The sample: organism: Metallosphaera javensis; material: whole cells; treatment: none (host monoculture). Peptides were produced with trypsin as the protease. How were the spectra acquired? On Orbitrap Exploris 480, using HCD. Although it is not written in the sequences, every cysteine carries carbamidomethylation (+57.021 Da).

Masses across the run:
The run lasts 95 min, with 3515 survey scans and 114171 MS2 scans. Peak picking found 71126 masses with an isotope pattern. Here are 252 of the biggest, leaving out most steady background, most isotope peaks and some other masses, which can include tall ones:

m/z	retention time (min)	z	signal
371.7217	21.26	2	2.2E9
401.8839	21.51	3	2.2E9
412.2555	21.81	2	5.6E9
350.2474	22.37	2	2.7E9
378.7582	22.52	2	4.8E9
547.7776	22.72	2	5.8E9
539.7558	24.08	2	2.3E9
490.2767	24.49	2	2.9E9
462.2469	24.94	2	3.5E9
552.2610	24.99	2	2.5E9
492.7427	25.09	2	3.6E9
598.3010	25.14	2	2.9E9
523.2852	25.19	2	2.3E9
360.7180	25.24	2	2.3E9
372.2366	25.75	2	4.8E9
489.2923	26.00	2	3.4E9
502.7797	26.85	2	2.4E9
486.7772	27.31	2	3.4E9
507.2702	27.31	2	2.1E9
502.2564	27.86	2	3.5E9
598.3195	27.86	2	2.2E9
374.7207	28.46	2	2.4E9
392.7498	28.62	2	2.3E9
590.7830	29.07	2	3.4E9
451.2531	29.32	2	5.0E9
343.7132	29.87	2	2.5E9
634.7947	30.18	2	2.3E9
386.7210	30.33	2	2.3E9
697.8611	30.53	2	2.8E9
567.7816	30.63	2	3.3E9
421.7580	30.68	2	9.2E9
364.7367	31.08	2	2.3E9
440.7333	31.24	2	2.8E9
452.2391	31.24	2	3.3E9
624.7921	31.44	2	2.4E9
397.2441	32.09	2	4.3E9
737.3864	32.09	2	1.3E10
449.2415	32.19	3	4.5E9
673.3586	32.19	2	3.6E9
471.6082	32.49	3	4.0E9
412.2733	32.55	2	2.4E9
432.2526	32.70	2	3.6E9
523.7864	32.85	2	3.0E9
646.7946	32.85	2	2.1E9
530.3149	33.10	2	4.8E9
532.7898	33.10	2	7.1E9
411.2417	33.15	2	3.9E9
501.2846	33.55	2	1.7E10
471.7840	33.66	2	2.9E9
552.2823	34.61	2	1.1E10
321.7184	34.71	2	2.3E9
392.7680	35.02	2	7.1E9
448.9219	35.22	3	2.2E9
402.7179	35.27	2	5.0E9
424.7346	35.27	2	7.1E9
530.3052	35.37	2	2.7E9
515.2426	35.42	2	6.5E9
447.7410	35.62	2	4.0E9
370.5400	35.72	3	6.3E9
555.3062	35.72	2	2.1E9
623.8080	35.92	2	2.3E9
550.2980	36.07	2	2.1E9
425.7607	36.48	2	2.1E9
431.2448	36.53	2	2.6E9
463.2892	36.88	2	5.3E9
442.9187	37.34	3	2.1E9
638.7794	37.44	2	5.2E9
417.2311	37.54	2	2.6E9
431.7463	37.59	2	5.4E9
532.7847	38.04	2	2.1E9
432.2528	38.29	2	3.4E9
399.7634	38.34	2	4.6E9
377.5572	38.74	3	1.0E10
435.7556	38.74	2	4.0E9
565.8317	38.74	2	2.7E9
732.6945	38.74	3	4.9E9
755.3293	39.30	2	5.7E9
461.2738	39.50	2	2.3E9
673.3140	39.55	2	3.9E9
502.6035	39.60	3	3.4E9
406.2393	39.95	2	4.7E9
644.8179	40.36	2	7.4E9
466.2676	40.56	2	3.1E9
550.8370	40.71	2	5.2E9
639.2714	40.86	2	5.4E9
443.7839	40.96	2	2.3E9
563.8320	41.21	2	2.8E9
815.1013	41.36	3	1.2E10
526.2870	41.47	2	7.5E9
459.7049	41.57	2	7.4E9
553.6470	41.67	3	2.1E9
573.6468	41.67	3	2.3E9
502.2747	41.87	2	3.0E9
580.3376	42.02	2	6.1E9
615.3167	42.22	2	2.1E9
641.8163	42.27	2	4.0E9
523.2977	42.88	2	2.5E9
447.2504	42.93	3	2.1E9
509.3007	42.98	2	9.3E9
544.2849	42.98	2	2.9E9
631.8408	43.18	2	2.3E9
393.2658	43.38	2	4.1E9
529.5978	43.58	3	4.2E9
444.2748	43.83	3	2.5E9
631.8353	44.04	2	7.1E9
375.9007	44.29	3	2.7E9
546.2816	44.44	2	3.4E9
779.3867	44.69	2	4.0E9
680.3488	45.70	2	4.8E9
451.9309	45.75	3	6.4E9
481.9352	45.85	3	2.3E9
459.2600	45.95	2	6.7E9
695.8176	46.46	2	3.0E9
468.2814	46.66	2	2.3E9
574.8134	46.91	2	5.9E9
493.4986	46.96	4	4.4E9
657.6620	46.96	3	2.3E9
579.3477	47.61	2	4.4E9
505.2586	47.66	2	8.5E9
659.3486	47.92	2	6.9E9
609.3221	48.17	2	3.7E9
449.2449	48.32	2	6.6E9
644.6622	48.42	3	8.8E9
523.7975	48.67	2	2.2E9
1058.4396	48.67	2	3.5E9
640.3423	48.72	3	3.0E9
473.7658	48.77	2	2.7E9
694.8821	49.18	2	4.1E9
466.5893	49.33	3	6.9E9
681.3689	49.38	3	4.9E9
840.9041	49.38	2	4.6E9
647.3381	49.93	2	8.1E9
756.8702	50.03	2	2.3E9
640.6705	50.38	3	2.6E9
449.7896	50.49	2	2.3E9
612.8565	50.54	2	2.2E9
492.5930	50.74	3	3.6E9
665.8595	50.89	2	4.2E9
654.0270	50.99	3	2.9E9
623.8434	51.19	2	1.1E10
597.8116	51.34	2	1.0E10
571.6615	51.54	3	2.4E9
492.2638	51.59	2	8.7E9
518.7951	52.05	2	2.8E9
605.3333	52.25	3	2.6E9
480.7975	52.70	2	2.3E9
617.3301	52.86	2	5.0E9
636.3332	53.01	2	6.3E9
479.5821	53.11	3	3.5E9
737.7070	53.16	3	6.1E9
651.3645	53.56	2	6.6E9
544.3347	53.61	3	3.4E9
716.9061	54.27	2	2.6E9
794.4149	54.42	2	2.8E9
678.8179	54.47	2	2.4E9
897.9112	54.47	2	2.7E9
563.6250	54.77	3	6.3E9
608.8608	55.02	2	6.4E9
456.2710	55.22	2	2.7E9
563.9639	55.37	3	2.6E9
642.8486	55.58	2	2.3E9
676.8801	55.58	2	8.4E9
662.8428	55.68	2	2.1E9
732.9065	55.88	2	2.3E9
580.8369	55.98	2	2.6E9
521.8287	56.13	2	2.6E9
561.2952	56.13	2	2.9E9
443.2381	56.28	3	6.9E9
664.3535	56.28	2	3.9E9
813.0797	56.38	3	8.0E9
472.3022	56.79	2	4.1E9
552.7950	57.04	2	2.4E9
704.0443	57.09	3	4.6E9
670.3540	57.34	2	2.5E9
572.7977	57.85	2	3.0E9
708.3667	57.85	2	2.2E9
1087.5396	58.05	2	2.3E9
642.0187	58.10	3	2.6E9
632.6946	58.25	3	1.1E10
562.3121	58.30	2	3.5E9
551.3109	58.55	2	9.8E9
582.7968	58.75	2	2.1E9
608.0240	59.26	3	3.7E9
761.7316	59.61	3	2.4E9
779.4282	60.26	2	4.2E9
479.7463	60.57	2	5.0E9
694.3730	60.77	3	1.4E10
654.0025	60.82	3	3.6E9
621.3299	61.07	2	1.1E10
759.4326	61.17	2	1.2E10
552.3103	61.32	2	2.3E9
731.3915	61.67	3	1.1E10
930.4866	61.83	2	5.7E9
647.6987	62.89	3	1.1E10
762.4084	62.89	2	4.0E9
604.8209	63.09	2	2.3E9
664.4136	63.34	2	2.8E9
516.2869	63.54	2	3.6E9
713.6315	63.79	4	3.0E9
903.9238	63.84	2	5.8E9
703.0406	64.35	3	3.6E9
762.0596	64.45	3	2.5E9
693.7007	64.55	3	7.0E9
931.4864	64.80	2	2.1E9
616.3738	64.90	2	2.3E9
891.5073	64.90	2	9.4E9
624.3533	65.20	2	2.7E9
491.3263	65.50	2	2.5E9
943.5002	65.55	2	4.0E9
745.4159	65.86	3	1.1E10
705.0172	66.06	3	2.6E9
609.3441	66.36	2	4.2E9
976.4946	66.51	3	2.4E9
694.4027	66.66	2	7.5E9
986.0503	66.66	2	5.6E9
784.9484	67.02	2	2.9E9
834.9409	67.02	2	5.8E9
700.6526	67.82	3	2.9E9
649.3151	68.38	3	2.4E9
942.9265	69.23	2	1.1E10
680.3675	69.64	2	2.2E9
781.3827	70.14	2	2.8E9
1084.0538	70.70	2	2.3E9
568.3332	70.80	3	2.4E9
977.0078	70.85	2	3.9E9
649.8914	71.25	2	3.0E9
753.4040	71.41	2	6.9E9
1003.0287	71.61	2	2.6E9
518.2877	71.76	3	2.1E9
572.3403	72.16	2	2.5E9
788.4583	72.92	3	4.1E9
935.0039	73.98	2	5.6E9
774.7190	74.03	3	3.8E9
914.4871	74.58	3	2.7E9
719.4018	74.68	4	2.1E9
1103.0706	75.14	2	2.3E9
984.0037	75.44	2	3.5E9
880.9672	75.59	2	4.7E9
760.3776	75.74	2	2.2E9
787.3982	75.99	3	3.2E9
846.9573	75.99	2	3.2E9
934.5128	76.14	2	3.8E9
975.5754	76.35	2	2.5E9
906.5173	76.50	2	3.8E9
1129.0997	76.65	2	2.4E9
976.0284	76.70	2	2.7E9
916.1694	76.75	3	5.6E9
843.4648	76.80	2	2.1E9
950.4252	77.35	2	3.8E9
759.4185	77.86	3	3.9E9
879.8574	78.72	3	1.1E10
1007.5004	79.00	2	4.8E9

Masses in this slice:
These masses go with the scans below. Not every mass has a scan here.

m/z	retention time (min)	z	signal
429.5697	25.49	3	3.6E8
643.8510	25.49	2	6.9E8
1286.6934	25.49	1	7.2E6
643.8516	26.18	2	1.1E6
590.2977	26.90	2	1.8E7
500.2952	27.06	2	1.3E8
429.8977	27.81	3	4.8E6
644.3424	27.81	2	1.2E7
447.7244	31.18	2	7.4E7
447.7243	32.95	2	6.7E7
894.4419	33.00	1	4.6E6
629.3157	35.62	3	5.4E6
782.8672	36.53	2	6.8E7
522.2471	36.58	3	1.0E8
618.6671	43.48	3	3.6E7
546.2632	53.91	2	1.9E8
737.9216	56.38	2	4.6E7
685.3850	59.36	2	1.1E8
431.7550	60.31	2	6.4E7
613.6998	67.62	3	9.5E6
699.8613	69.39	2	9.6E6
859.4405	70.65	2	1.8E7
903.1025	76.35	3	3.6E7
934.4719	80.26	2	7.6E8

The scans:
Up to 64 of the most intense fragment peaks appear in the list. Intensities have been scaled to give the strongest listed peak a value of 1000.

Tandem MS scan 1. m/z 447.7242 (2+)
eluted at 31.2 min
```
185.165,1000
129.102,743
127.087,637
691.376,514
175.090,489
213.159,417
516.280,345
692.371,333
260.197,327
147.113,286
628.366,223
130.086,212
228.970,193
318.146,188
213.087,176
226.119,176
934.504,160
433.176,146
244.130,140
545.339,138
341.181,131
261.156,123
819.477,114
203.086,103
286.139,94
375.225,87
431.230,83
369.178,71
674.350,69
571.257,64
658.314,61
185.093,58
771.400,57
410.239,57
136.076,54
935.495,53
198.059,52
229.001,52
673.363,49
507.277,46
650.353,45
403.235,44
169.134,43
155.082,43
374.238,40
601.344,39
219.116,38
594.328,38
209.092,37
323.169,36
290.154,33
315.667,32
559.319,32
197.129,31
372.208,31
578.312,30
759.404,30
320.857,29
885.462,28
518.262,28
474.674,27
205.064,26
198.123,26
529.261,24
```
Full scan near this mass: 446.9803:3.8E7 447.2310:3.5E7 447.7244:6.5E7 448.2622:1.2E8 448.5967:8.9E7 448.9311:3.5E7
Labelled peaks:
mz,ion
147.113,y1 +K
260.197,y2 +I
375.225,y3 +D
545.339,y5 +GI
692.371,y6 +M[+15.9949]
203.086,b2 +AM
129.102,y1-H2O
130.086,y1-NH3
628.366,y6-CH4SO
674.350,y6-H2O
571.257,b6-CH4SO
175.090,a2
286.139,GID internal
433.176,M[+15.9949]GID internal
Leading candidate: AMM[+15.9949]GIDIK, 0.75
Another precursor seems to contribute: VIVPDKPGYLNK [z=3] - b2 213.159, y2 261.156, y3 374.238, y5 594.328, y6 691.376, y7 819.477, y8 934.504

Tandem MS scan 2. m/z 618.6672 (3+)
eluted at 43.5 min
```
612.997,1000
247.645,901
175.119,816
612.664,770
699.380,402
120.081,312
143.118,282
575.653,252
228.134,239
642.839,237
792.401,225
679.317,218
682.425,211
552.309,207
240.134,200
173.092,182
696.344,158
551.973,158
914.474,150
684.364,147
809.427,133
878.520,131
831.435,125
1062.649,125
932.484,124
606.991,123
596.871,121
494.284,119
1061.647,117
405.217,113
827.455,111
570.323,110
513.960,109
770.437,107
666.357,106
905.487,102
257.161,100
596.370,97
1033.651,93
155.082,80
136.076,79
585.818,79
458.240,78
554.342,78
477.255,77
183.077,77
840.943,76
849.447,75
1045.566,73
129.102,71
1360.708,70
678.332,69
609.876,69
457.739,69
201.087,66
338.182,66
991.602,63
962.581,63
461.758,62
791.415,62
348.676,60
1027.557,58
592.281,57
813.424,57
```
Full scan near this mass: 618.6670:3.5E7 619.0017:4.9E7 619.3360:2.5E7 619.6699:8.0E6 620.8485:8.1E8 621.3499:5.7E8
Labelled peaks:
mz,ion
477.255,y4
592.281,y5 +D
932.484,y8 +ILN
1045.566,y9 +L
809.427,b7
405.217,b7(2+)
461.758,b8(2+) +L
129.102,y1-H2O
914.474,y8-H2O
457.739,y8-H2O(2+)
458.240,y8-NH3(2+)
1027.557,y9-H2O
791.415,b7-H2O
792.401,b7-NH3
905.487,b8-NH3
1360.708,b12-NH3
612.664,p-H2O(3+)
612.997,p-NH3(3+)
Leading candidate: LDNVNPRLILNDACVK, 0.25

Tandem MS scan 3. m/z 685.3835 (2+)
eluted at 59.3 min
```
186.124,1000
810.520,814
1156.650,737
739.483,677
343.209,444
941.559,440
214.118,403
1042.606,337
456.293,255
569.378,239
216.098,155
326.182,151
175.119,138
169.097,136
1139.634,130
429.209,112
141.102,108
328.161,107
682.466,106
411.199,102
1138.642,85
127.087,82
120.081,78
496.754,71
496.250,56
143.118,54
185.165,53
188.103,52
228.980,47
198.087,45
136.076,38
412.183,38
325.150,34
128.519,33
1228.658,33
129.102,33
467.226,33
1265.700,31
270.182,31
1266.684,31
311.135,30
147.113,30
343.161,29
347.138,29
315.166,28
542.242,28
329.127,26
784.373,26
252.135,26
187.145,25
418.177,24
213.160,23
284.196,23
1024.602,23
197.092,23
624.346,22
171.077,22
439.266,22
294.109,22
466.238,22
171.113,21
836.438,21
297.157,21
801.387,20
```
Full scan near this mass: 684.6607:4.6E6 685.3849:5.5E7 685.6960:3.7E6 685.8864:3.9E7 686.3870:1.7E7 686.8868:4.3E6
Labelled peaks:
mz,ion
175.119,y1 +R
343.209,y3 +PA
456.293,y4 +L
569.378,y5 +L
682.466,y6 +L
739.483,y7 +G
810.520,y8 +A
941.559,y9 +M
1042.606,y10 +T
1156.650,y11 +N
214.118,b2 +NV
328.161,b3 +N
429.209,b4 +T
801.387,b8
326.182,y3-NH3
439.266,y4-NH3
1024.602,y10-H2O
1138.642,y11-H2O
1139.634,y11-NH3
197.092,b2-NH3
311.135,b3-NH3
411.199,b4-H2O
412.183,b4-NH3
542.242,b5-H2O
186.124,a2
141.102,PA-CO internal
143.118,GL-CO internal
169.097,PA internal
171.113,GL internal
188.103,NT-CO internal
198.087,NT-H2O internal
216.098,NT internal
284.196,GLL internal
297.157,VNT-H2O internal
315.166,VNT internal
329.127,NTM-H2O internal
347.138,NTM internal
418.177,NTMA internal
Leading candidate: NVNTMAGLLLPAR, 0.99

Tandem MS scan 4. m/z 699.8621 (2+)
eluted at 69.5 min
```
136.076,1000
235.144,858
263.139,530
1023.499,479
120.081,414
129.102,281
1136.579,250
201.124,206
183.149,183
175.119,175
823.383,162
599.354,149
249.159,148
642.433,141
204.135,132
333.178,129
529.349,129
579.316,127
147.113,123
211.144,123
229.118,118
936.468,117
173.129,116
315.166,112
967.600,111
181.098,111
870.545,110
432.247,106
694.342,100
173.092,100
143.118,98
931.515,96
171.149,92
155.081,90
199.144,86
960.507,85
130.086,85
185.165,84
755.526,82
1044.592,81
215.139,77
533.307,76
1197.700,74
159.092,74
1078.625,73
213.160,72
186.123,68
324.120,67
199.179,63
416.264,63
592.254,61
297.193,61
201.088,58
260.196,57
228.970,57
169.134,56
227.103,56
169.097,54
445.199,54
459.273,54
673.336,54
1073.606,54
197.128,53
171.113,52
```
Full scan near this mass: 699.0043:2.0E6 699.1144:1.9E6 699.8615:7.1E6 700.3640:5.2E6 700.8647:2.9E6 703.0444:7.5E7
Labelled peaks:
mz,ion
147.113,y1 +K
204.135,y2 +G
333.178,y3 +E
936.468,y8
1023.499,y9 +S
1136.579,y10 +L
263.139,b2 +VY
129.102,y1-H2O
130.086,y1-NH3
186.123,y2-H2O
315.166,y3-H2O
235.144,a2
173.129,LS-CO internal
201.124,LS internal
229.118,VE internal
120.081,F immonium
136.076,Y immonium
Leading candidate: VYLSVEDFIEGK, 0.99

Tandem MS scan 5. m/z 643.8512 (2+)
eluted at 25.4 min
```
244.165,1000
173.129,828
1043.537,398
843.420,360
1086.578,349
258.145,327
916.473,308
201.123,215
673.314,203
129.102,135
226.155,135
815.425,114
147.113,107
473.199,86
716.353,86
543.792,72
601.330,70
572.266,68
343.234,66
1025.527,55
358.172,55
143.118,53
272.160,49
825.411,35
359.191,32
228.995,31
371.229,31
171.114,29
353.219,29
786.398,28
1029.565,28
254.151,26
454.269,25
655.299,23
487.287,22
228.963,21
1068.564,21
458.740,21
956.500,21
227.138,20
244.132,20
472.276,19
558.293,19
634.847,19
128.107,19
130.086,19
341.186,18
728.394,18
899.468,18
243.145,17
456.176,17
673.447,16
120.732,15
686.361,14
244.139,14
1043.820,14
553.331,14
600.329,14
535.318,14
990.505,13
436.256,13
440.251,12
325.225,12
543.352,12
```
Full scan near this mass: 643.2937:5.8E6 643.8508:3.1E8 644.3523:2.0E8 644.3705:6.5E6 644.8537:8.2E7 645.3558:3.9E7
Labelled peaks:
mz,ion
147.113,y1 +K
244.165,y2 +P
359.191,y3 +D
487.287,y4 +K
601.330,y5 +N
716.353,y6 +D
815.425,y7 +V
916.473,y8 +T
458.740,y8(2+)
1029.565,y9 +L
1086.578,y10 +G
543.792,y10(2+)
600.329,y11(2+) +I
201.123,b2 +SI
258.145,b3 +G
371.229,b4 +L
472.276,b5 +T
1043.537,b10
129.102,y1-H2O
130.086,y1-NH3
226.155,y2-H2O
227.138,y2-NH3
1068.564,y10-H2O
353.219,b4-H2O
454.269,b5-H2O
553.331,b6-H2O
1025.527,b10-H2O
173.129,a2
343.234,a4
634.847,p-H2O(2+)
143.118,IG-CO internal
171.114,IG internal
243.145,NK internal
254.151,GLT-H2O internal
272.160,GLT internal
358.172,DNK internal
473.199,DNKD internal
Leading candidate: SIGLTVDNKDPK, 0.99

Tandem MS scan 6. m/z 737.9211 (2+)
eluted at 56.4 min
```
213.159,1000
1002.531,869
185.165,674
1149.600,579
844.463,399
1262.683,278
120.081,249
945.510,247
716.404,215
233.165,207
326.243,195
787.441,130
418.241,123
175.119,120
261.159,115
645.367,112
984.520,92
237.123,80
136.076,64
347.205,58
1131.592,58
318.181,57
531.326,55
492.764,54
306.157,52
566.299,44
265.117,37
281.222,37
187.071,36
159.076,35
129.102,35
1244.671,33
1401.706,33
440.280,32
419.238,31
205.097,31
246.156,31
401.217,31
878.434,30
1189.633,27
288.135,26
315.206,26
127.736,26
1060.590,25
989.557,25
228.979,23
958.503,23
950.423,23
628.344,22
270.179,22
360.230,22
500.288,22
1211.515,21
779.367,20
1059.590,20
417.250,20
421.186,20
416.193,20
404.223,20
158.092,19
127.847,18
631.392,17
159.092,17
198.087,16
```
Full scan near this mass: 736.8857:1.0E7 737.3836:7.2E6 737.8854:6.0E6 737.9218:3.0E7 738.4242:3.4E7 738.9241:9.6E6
Labelled peaks:
mz,ion
175.119,y1 +R
246.156,y2 +A
347.205,y3 +T
418.241,y4 +A
531.326,y5 +I
645.367,y6 +N
716.404,y7 +A
787.441,y8 +A
844.463,y9 +G
945.510,y10 +T
1002.531,y11 +G
1149.600,y12 +F
1262.683,y13 +L
213.159,b2 +IV
326.243,b3 +L
158.092,y1-NH3
401.217,y4-NH3
628.344,y6-NH3
984.520,y11-H2O
492.764,y11-H2O(2+)
1131.592,y12-H2O
566.299,y12-H2O(2+)
1244.671,y13-H2O
185.165,a2
159.076,GT internal
205.097,FG internal
233.165,LF-CO internal
261.159,LF internal
318.181,LFG internal
360.230,VLF internal
417.250,VLFG internal
120.081,F immonium
Leading candidate: IVLFGTGAANIATAR, 0.99

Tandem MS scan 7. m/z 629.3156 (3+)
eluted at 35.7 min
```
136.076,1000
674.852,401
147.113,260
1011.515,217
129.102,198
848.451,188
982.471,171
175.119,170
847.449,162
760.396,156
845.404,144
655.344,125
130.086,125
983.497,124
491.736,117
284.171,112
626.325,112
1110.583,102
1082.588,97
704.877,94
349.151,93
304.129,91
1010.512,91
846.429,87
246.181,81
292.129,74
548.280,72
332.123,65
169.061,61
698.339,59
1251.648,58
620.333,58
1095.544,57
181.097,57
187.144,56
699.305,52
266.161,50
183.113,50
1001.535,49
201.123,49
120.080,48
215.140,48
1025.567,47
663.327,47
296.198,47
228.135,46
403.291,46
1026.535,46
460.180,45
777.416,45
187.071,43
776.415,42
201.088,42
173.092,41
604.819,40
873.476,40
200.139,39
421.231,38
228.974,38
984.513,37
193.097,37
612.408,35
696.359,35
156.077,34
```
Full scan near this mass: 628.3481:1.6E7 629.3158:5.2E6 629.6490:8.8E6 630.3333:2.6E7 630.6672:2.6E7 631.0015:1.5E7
Labelled peaks:
mz,ion
147.113,y1 +K
284.171,y2 +H
421.231,y3 +H
698.339,y5 +NY
845.404,y6 +F
982.471,y7 +H
491.736,y7(2+)
1095.544,y8 +L
548.280,y8(2+)
604.819,y9(2+) +L
655.344,y10(2+) +T
704.877,y11(2+) +V
187.071,b2 +EG
129.102,y1-H2O
130.086,y1-NH3
266.161,y2-H2O
696.359,y11-NH3(2+)
760.396,y12-NH3(2+)
169.061,b2-H2O
332.123,b3-H2O
460.180,b4-H2O
183.113,VT-H2O internal
187.144,TL-CO internal
200.139,QV-CO internal
201.123,VT internal
215.140,TL internal
228.135,QV internal
292.129,YQ internal
349.151,GYQ internal
120.080,F immonium
136.076,Y immonium
Leading candidate: EGYQVTLLHFNYHHK, 0.99

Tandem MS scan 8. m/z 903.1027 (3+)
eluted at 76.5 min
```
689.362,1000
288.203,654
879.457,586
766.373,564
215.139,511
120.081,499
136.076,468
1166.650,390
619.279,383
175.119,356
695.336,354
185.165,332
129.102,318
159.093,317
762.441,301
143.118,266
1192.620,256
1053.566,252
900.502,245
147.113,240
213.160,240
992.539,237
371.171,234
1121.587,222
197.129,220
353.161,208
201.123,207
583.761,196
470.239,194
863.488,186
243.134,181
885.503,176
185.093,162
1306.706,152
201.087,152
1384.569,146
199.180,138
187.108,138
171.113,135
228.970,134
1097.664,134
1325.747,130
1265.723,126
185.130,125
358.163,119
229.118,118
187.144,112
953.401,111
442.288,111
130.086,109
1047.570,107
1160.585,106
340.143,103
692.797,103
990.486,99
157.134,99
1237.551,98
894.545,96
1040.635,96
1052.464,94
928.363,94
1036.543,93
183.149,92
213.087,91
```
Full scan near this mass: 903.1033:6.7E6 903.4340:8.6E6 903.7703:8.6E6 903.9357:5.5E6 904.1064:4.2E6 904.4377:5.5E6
Labelled peaks: nothing assigned
Leading candidate: unknown

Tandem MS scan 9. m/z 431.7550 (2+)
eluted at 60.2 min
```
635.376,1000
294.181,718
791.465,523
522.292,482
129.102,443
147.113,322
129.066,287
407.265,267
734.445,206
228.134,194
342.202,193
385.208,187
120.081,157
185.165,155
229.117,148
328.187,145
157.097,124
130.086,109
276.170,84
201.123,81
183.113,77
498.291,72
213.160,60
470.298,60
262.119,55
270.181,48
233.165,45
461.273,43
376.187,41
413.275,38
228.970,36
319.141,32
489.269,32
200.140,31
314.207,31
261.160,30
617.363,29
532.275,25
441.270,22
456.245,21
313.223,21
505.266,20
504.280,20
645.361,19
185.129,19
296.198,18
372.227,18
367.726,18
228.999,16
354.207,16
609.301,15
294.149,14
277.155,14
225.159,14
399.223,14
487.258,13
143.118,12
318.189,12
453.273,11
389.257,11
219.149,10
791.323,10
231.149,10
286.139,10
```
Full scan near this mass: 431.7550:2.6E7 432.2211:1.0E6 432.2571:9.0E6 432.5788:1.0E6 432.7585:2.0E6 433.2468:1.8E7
Labelled peaks:
mz,ion
147.113,y1 +K
294.181,y2 +F
407.265,y3 +I
522.292,y4 +D
635.376,y5 +L
318.189,y5(2+)
734.445,y6 +V
367.726,y6(2+)
791.465,y7 +G
129.066,b2 +AG
228.134,b3 +V
456.245,b5 +LD
129.102,y1-H2O
130.086,y1-NH3
276.170,y2-H2O
277.155,y2-NH3
389.257,y3-H2O
504.280,y4-H2O
505.266,y4-NH3
617.363,y5-H2O
200.140,a3
157.097,GV internal
185.165,VL-CO internal
201.123,LD-CO internal
213.160,VL internal
229.117,LD internal
233.165,IF-CO internal
261.160,IF internal
270.181,GVL internal
328.187,VLD internal
342.202,LDI internal
376.187,DIF internal
385.208,GVLD internal
441.270,VLDI internal
489.269,LDIF internal
120.081,F immonium
Leading candidate: AGVLDIFK, 0.99

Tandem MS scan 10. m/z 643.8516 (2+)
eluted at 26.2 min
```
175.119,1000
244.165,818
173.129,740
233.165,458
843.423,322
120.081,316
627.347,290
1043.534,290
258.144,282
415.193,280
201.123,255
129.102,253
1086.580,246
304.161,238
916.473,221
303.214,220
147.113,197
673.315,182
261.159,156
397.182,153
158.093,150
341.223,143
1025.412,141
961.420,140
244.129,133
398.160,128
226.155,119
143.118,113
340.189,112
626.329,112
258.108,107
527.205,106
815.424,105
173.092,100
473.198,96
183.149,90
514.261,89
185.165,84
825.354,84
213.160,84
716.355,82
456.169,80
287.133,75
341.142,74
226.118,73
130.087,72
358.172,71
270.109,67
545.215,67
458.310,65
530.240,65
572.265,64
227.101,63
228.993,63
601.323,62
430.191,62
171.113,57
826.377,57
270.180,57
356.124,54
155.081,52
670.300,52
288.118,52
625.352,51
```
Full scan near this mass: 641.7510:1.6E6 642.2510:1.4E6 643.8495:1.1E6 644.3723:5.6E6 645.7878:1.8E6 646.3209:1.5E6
Same precursor as scan 5. Recurring here: scan 5's b10, y1, y2, y5, y6, y7, y8 and y10.
Labelled peaks:
mz,ion
147.113,y1 +K
244.165,y2 +P
601.323,y5 +NKD
716.355,y6 +D
815.424,y7 +V
916.473,y8 +T
1086.580,y10 +GL
201.123,b2 +SI
258.144,b3 +G
1043.534,b10
129.102,y1-H2O
130.087,y1-NH3
226.155,y2-H2O
173.129,a2
358.172,DNK internal
430.191,TVDN internal
473.198,DNKD internal
Leading candidate: SIGLTVDNKDPK, 0.99

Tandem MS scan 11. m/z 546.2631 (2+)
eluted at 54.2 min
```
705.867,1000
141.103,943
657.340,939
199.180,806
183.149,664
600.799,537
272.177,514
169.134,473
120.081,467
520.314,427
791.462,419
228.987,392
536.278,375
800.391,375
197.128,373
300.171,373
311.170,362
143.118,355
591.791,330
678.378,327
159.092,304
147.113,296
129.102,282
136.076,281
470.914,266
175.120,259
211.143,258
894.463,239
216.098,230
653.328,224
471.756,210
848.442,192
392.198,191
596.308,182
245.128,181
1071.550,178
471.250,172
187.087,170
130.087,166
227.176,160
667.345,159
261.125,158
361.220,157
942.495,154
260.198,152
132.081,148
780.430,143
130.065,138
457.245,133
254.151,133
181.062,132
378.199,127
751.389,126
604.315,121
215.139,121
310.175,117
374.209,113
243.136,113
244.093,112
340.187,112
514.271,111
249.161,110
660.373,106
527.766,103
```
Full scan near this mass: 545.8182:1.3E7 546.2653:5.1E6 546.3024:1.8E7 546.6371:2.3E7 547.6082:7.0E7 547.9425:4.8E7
Labelled peaks:
mz,ion
147.113,y1 +K
310.175,y2 +Y
457.245,y3 +F
604.315,y4 +F
751.389,y5 +F
848.442,y6 +P
244.093,b2 +NE
129.102,y1-H2O
130.087,y1-NH3
216.098,a2
120.081,F immonium
136.076,Y immonium
Leading candidate: NEPFFFYK, 0.90

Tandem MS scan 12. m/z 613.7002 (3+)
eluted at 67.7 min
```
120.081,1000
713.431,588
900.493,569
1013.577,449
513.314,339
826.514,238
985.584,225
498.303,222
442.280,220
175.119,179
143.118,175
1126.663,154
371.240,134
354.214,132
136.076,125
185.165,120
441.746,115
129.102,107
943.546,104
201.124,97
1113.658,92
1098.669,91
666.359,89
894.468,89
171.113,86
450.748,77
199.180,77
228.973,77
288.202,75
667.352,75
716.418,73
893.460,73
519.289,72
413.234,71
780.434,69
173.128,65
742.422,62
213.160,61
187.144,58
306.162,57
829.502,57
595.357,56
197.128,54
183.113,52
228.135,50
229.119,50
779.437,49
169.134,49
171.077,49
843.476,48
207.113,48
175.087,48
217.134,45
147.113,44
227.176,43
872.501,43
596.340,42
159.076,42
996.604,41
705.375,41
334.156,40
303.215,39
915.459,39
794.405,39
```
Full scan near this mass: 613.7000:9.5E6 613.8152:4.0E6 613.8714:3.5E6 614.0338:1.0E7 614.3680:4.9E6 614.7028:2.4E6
Labelled peaks:
mz,ion
175.119,y1 +R
371.240,y3 +PV
442.280,y4 +A
513.314,y5 +A
713.431,y7 +VT
826.514,y8 +I
498.303,b4
595.357,b5 +P
742.422,b6 +F
843.476,b7 +T
900.493,b8 +G
450.748,b8(2+)
1013.577,b9 +I
1126.663,b10 +I
354.214,y3-NH3
413.234,b7-H2O(2+)
441.746,b8-H2O(2+)
872.501,a8
985.584,a9
1098.669,a10
143.118,GI-CO internal
159.076,TG internal
169.134,PV-CO internal
171.113,GI internal
173.128,VT-CO internal
183.113,VT-H2O internal
185.165,IV-CO internal
197.128,PV internal
199.180,II-CO internal
201.124,VT internal
213.160,IV internal
227.176,II internal
229.119,LD internal
120.081,F immonium
Leading candidate: IRLDPFTGIIVTAAPVR, 0.99

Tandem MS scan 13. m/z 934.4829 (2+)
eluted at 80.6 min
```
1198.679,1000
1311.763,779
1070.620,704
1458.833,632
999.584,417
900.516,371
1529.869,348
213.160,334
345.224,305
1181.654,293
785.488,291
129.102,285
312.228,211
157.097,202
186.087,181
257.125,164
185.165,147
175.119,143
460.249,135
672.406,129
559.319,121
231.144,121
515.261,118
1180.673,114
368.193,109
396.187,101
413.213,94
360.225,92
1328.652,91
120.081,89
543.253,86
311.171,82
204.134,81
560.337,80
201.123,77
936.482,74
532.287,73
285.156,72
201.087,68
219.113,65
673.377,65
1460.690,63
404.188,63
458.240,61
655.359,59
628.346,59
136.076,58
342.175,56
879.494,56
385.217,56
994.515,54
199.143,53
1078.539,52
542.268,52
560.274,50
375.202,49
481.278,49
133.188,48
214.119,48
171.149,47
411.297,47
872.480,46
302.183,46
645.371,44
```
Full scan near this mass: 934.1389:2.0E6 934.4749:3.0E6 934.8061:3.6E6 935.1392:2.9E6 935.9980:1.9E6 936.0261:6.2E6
Labelled peaks: nothing assigned
Leading candidate: unassigned

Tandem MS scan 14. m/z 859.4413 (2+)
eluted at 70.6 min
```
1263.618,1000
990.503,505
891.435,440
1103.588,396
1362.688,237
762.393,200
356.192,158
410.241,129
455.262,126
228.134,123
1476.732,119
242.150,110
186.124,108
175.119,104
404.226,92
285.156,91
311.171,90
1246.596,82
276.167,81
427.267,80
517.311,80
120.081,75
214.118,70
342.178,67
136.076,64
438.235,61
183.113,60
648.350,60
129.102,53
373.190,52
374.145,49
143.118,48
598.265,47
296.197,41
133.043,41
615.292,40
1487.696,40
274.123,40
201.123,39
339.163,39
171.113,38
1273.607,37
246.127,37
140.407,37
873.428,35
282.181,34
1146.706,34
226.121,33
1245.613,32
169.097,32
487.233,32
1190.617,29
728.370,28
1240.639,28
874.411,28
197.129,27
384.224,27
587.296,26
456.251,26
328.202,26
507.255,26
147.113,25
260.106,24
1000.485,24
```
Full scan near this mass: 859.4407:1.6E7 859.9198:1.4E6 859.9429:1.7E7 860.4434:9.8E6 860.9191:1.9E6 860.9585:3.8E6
Labelled peaks:
mz,ion
175.119,y1 +R
276.167,y2 +T
404.226,y3 +Q
517.311,y4 +L
648.350,y5 +M
762.393,y6 +N
891.435,y7 +E
990.503,y8 +V
1103.588,y9 +L
1263.618,y10 +C
1362.688,y11 +V
1476.732,y12 +N
242.150,b3 +AGI
356.192,b4 +N
455.262,b5 +V
615.292,b6 +C
728.370,b7 +L
873.428,y7-H2O
874.411,y7-NH3
1245.613,y10-H2O
1246.596,y10-NH3
339.163,b4-NH3
438.235,b5-NH3
598.265,b6-NH3
427.267,a5
587.296,a6
143.118,GI-CO internal
171.113,GI internal
186.124,NV-CO internal
214.118,NV internal
228.134,IN internal
246.127,CL-CO internal
260.106,VC internal
274.123,CL internal
285.156,GIN internal
373.190,VCL internal
384.224,GINV internal
487.233,INVC internal
133.043,C(cam) immonium
Leading candidate: AGINVCLVENMLQTR, 0.99

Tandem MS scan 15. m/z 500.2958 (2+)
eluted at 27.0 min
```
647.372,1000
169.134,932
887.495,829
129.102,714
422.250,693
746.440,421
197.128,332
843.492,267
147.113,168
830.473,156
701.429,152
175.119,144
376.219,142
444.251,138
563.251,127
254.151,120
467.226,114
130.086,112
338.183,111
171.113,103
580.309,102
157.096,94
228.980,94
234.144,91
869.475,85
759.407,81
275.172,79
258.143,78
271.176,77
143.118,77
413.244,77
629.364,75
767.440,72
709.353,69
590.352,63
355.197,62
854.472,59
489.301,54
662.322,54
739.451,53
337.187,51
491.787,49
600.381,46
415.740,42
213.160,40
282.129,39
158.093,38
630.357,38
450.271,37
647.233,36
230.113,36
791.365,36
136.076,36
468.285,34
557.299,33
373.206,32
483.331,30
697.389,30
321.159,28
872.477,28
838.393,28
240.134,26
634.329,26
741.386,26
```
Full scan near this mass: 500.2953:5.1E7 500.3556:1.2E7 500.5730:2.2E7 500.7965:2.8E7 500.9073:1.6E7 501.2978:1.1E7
Labelled peaks:
mz,ion
147.113,y1 +K
275.172,y2 +Q
376.219,y3 +T
489.301,y4 +I
590.352,y5 +T
647.372,y6 +G
746.440,y7 +V
843.492,y8 +P
422.250,y8(2+)
157.096,b2 +GV
254.151,b3 +P
130.086,y1-NH3
258.143,y2-NH3
629.364,y6-H2O
413.244,y8-H2O(2+)
129.102,a2
491.787,p-NH3(2+)
169.134,VP-CO internal
197.128,VP internal
230.113,TQ internal
355.197,PVGT internal
373.206,GTIT internal
468.285,PVGTI internal
Leading candidate: GVPVGTITQK, 0.99

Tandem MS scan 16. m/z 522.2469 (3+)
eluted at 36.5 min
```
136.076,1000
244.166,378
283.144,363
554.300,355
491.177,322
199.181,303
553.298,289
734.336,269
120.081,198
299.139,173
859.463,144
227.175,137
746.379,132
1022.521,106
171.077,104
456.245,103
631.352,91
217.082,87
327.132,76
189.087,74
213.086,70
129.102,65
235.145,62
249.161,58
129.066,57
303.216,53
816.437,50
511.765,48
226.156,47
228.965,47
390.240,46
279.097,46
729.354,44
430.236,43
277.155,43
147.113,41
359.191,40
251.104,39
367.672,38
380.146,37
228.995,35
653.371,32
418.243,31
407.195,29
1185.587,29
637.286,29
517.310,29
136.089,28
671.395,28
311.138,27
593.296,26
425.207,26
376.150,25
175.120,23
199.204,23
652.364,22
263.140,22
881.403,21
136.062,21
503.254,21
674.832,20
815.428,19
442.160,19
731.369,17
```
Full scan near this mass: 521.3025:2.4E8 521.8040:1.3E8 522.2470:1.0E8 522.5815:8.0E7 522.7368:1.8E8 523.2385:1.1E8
Labelled peaks:
mz,ion
147.113,y1 +K
303.216,y2 +R
418.243,y3 +D
517.310,y4 +V
631.352,y5 +N
746.379,y6 +D
859.463,y7 +L
430.236,y7(2+)
1022.521,y8 +Y
511.765,y8(2+)
1185.587,y9 +Y
593.296,y9(2+)
674.832,y10(2+) +Y
217.082,b2 +TD
380.146,b3 +Y
129.102,y1-H2O
729.354,y6-NH3
503.254,y8-NH3(2+)
189.087,a2
442.160,DYY internal
136.076,Y immonium
Leading candidate: TDYYYLDNVDRK, 0.99
Another precursor seems to contribute: LIYVPPPDK [z=2] - b2 227.175, y3 359.191, b3 390.240, y4 456.245, y5 553.298, y6 652.364, y7 815.428

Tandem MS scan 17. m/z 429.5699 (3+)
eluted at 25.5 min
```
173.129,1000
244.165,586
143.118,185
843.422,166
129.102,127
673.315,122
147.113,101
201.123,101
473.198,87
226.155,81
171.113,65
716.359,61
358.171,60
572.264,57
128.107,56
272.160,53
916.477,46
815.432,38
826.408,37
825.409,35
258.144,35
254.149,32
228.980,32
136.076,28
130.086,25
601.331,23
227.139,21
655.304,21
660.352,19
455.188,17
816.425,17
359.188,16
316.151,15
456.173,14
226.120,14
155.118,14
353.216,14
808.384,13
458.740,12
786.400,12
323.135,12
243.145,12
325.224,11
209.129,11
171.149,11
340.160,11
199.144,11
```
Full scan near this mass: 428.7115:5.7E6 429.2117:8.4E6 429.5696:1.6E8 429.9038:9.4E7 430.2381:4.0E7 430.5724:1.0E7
The same neutral mass as scan 5, in a different charge state and at about the same time. Shared peaks include that scan's y1, y2, y3, y5, y6, y7, y8 and y8(2+).
Labelled peaks:
mz,ion
147.113,y1 +K
244.165,y2 +P
359.188,y3 +D
601.331,y5 +NK
716.359,y6 +D
815.432,y7 +V
916.477,y8 +T
458.740,y8(2+)
201.123,b2 +SI
258.144,b3 +G
129.102,y1-H2O
130.086,y1-NH3
226.155,y2-H2O
227.139,y2-NH3
353.216,b4-H2O
173.129,a2
143.118,IG-CO internal
171.113,IG internal
243.145,NK internal
254.149,GLT-H2O internal
272.160,GLT internal
316.151,TVD internal
358.171,DNK internal
473.198,DNKD internal
Leading candidate: SIGLTVDNKDPK, 0.99

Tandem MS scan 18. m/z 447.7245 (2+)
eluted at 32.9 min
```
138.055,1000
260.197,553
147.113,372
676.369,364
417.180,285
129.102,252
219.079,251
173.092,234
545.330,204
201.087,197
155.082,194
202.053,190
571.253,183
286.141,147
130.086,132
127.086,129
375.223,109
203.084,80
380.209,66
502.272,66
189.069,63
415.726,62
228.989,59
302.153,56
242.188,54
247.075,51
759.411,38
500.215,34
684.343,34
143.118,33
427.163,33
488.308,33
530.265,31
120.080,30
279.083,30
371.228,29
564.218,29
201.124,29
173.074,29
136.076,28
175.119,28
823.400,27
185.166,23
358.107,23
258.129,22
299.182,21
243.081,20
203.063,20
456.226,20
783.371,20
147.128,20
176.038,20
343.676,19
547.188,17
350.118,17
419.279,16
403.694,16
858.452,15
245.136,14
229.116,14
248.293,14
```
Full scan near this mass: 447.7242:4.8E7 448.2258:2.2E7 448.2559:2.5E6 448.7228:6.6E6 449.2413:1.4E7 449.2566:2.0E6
Labelled peaks:
mz,ion
147.113,y1 +K
260.197,y2 +I
375.223,y3 +D
488.308,y4 +I
545.330,y5 +G
676.369,y6 +M
823.400,y7 +M[+15.9949]
219.079,b2 +AM[+15.9949]
350.118,b3 +M
129.102,y1-H2O
130.086,y1-NH3
242.188,y2-H2O
759.411,y7-CH4SO
403.694,y7-NH3(2+)
155.082,b2-CH4SO
456.226,b5-CH4SO
571.253,b6-CH4SO
415.726,p-CH4SO(2+)
286.141,GID internal
302.153,MGI internal
417.180,MGID internal
Leading candidate: AM[+15.9949]MGIDIK, 0.85; SMMGIDIK, 0.10

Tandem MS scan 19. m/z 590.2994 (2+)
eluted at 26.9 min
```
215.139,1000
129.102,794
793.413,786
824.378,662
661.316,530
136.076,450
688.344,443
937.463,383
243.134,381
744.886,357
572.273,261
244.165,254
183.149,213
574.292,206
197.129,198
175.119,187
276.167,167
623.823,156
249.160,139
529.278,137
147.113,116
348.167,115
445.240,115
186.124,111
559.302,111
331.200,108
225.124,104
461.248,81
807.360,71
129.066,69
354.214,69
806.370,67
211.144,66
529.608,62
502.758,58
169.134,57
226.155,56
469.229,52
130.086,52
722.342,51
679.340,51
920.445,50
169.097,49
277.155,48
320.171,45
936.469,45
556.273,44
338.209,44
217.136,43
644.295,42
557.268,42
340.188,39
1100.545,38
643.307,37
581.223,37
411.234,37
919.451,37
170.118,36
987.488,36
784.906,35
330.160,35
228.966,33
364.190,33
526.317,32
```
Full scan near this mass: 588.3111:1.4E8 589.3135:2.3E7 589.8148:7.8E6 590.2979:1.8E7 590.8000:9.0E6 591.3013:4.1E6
Labelled peaks:
mz,ion
147.113,y1 +K
244.165,y2 +P
331.200,y3 +S
445.240,y4 +N
661.316,y6 +SE
824.378,y7 +Y
937.463,y8 +I
243.134,b2 +EI
129.102,y1-H2O
130.086,y1-NH3
226.155,y2-H2O
556.273,y5-H2O
643.307,y6-H2O
644.295,y6-NH3
806.370,y7-H2O
919.451,y8-H2O
225.124,b2-H2O
338.209,b3-H2O
215.139,a2
249.160,IY-CO internal
277.155,IY internal
364.190,IYS internal
136.076,Y immonium
Leading candidate: EIIYSENSPK, 0.99

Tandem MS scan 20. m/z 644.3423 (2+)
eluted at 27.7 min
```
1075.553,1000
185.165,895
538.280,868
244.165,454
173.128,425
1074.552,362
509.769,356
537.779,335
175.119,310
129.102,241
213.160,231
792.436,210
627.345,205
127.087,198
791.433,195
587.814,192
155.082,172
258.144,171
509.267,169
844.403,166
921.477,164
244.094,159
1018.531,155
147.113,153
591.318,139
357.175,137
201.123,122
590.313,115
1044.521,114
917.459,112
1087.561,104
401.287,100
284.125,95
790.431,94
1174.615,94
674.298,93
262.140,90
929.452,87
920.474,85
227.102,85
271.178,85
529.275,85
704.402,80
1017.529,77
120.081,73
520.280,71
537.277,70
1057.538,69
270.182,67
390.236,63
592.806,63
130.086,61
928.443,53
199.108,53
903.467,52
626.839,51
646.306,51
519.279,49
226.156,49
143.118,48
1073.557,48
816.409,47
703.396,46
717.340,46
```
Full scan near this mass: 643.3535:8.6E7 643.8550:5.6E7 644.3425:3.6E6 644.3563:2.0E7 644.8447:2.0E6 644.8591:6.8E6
Against scan 10, this peptide measures about 0.98 Da heavier. Recurring here: that scan's b2, b3, y1 and y2. Shifted by that mass: that scan's b10 to 1044.521, y6 to 717.340, y7 to 816.409, y8 to 917.459, y10 to 1087.561.
Labelled peaks:
mz,ion
147.113,y1 +K
244.165,y2 +P
717.340,y6
816.409,y7 +V
917.459,y8 +T
1087.561,y10 +GL
201.123,b2 +SI
258.144,b3 +G
1044.521,b10
129.102,y1-H2O
130.086,y1-NH3
226.156,y2-H2O
173.128,a2
Leading candidate: SIGLTVDN[+0.9840]KDPK, 0.85

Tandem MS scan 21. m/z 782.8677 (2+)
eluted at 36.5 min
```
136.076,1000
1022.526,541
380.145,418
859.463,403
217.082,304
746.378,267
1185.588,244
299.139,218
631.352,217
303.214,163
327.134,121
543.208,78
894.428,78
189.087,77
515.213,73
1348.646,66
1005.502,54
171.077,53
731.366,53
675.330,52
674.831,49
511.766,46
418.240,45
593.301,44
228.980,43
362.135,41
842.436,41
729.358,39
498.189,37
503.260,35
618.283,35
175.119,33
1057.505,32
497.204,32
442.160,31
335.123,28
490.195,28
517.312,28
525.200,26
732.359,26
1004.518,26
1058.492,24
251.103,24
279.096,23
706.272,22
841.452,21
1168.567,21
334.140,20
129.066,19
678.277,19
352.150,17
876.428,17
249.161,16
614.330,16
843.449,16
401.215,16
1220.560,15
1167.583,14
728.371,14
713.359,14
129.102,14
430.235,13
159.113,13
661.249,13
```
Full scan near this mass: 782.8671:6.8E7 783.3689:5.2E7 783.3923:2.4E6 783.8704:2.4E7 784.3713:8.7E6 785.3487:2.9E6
Same neutral mass as scan 16, in a different charge state and at about the same time. Shared peaks include that scan's y6, y7, y7(2+), y8, y8(2+), y9, y9(2+) and y10(2+).
Labelled peaks:
mz,ion
303.214,y2 +RK
418.240,y3 +D
517.312,y4 +V
631.352,y5 +N
746.378,y6 +D
859.463,y7 +L
430.235,y7(2+)
1022.526,y8 +Y
511.766,y8(2+)
1185.588,y9 +Y
593.301,y9(2+)
1348.646,y10 +Y
674.831,y10(2+)
217.082,b2 +TD
380.145,b3 +Y
543.208,b4 +Y
706.272,b5 +Y
129.102,y1-H2O
401.215,y3-NH3
614.330,y5-NH3
728.371,y6-H2O
729.358,y6-NH3
841.452,y7-H2O
842.436,y7-NH3
1004.518,y8-H2O
1005.502,y8-NH3
1167.583,y9-H2O
1168.567,y9-NH3
362.135,b3-H2O
525.200,b4-H2O
189.087,a2
352.150,a3
515.213,a4
678.277,a5
251.103,DY-CO internal
279.096,DY internal
299.139,YY-CO internal
327.134,YY internal
442.160,DYY internal
490.195,YYY internal
136.076,Y immonium
675.330,y10(2+) 13C
Leading candidate: TDYYYLDNVDRK, 0.99

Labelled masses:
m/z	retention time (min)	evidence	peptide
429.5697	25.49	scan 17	SIGLTVDNKDPK
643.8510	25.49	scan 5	SIGLTVDNKDPK
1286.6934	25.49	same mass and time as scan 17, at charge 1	SIGLTVDNKDPK
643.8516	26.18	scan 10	SIGLTVDNKDPK
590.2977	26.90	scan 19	EIIYSENSPK
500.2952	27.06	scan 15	GVPVGTITQK
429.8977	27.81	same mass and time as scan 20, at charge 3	SIGLTVDN[+0.9840]KDPK
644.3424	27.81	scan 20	SIGLTVDN[+0.9840]KDPK
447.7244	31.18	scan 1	AMM[+15.9949]GIDIK (uncertain)
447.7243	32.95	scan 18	AM[+15.9949]MGIDIK
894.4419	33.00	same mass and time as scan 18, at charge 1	AM[+15.9949]MGIDIK
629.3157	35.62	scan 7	EGYQVTLLHFNYHHK
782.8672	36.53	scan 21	TDYYYLDNVDRK
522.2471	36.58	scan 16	TDYYYLDNVDRK
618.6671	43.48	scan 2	LDNVNPRLILNDACVK (only a guess)
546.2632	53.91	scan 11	NEPFFFYK
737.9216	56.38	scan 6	IVLFGTGAANIATAR
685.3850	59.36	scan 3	NVNTMAGLLLPAR
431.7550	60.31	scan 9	AGVLDIFK
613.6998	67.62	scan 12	IRLDPFTGIIVTAAPVR
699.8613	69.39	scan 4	VYLSVEDFIEGK
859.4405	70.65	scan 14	AGINVCLVENMLQTR
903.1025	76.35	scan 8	unknown
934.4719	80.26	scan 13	unknown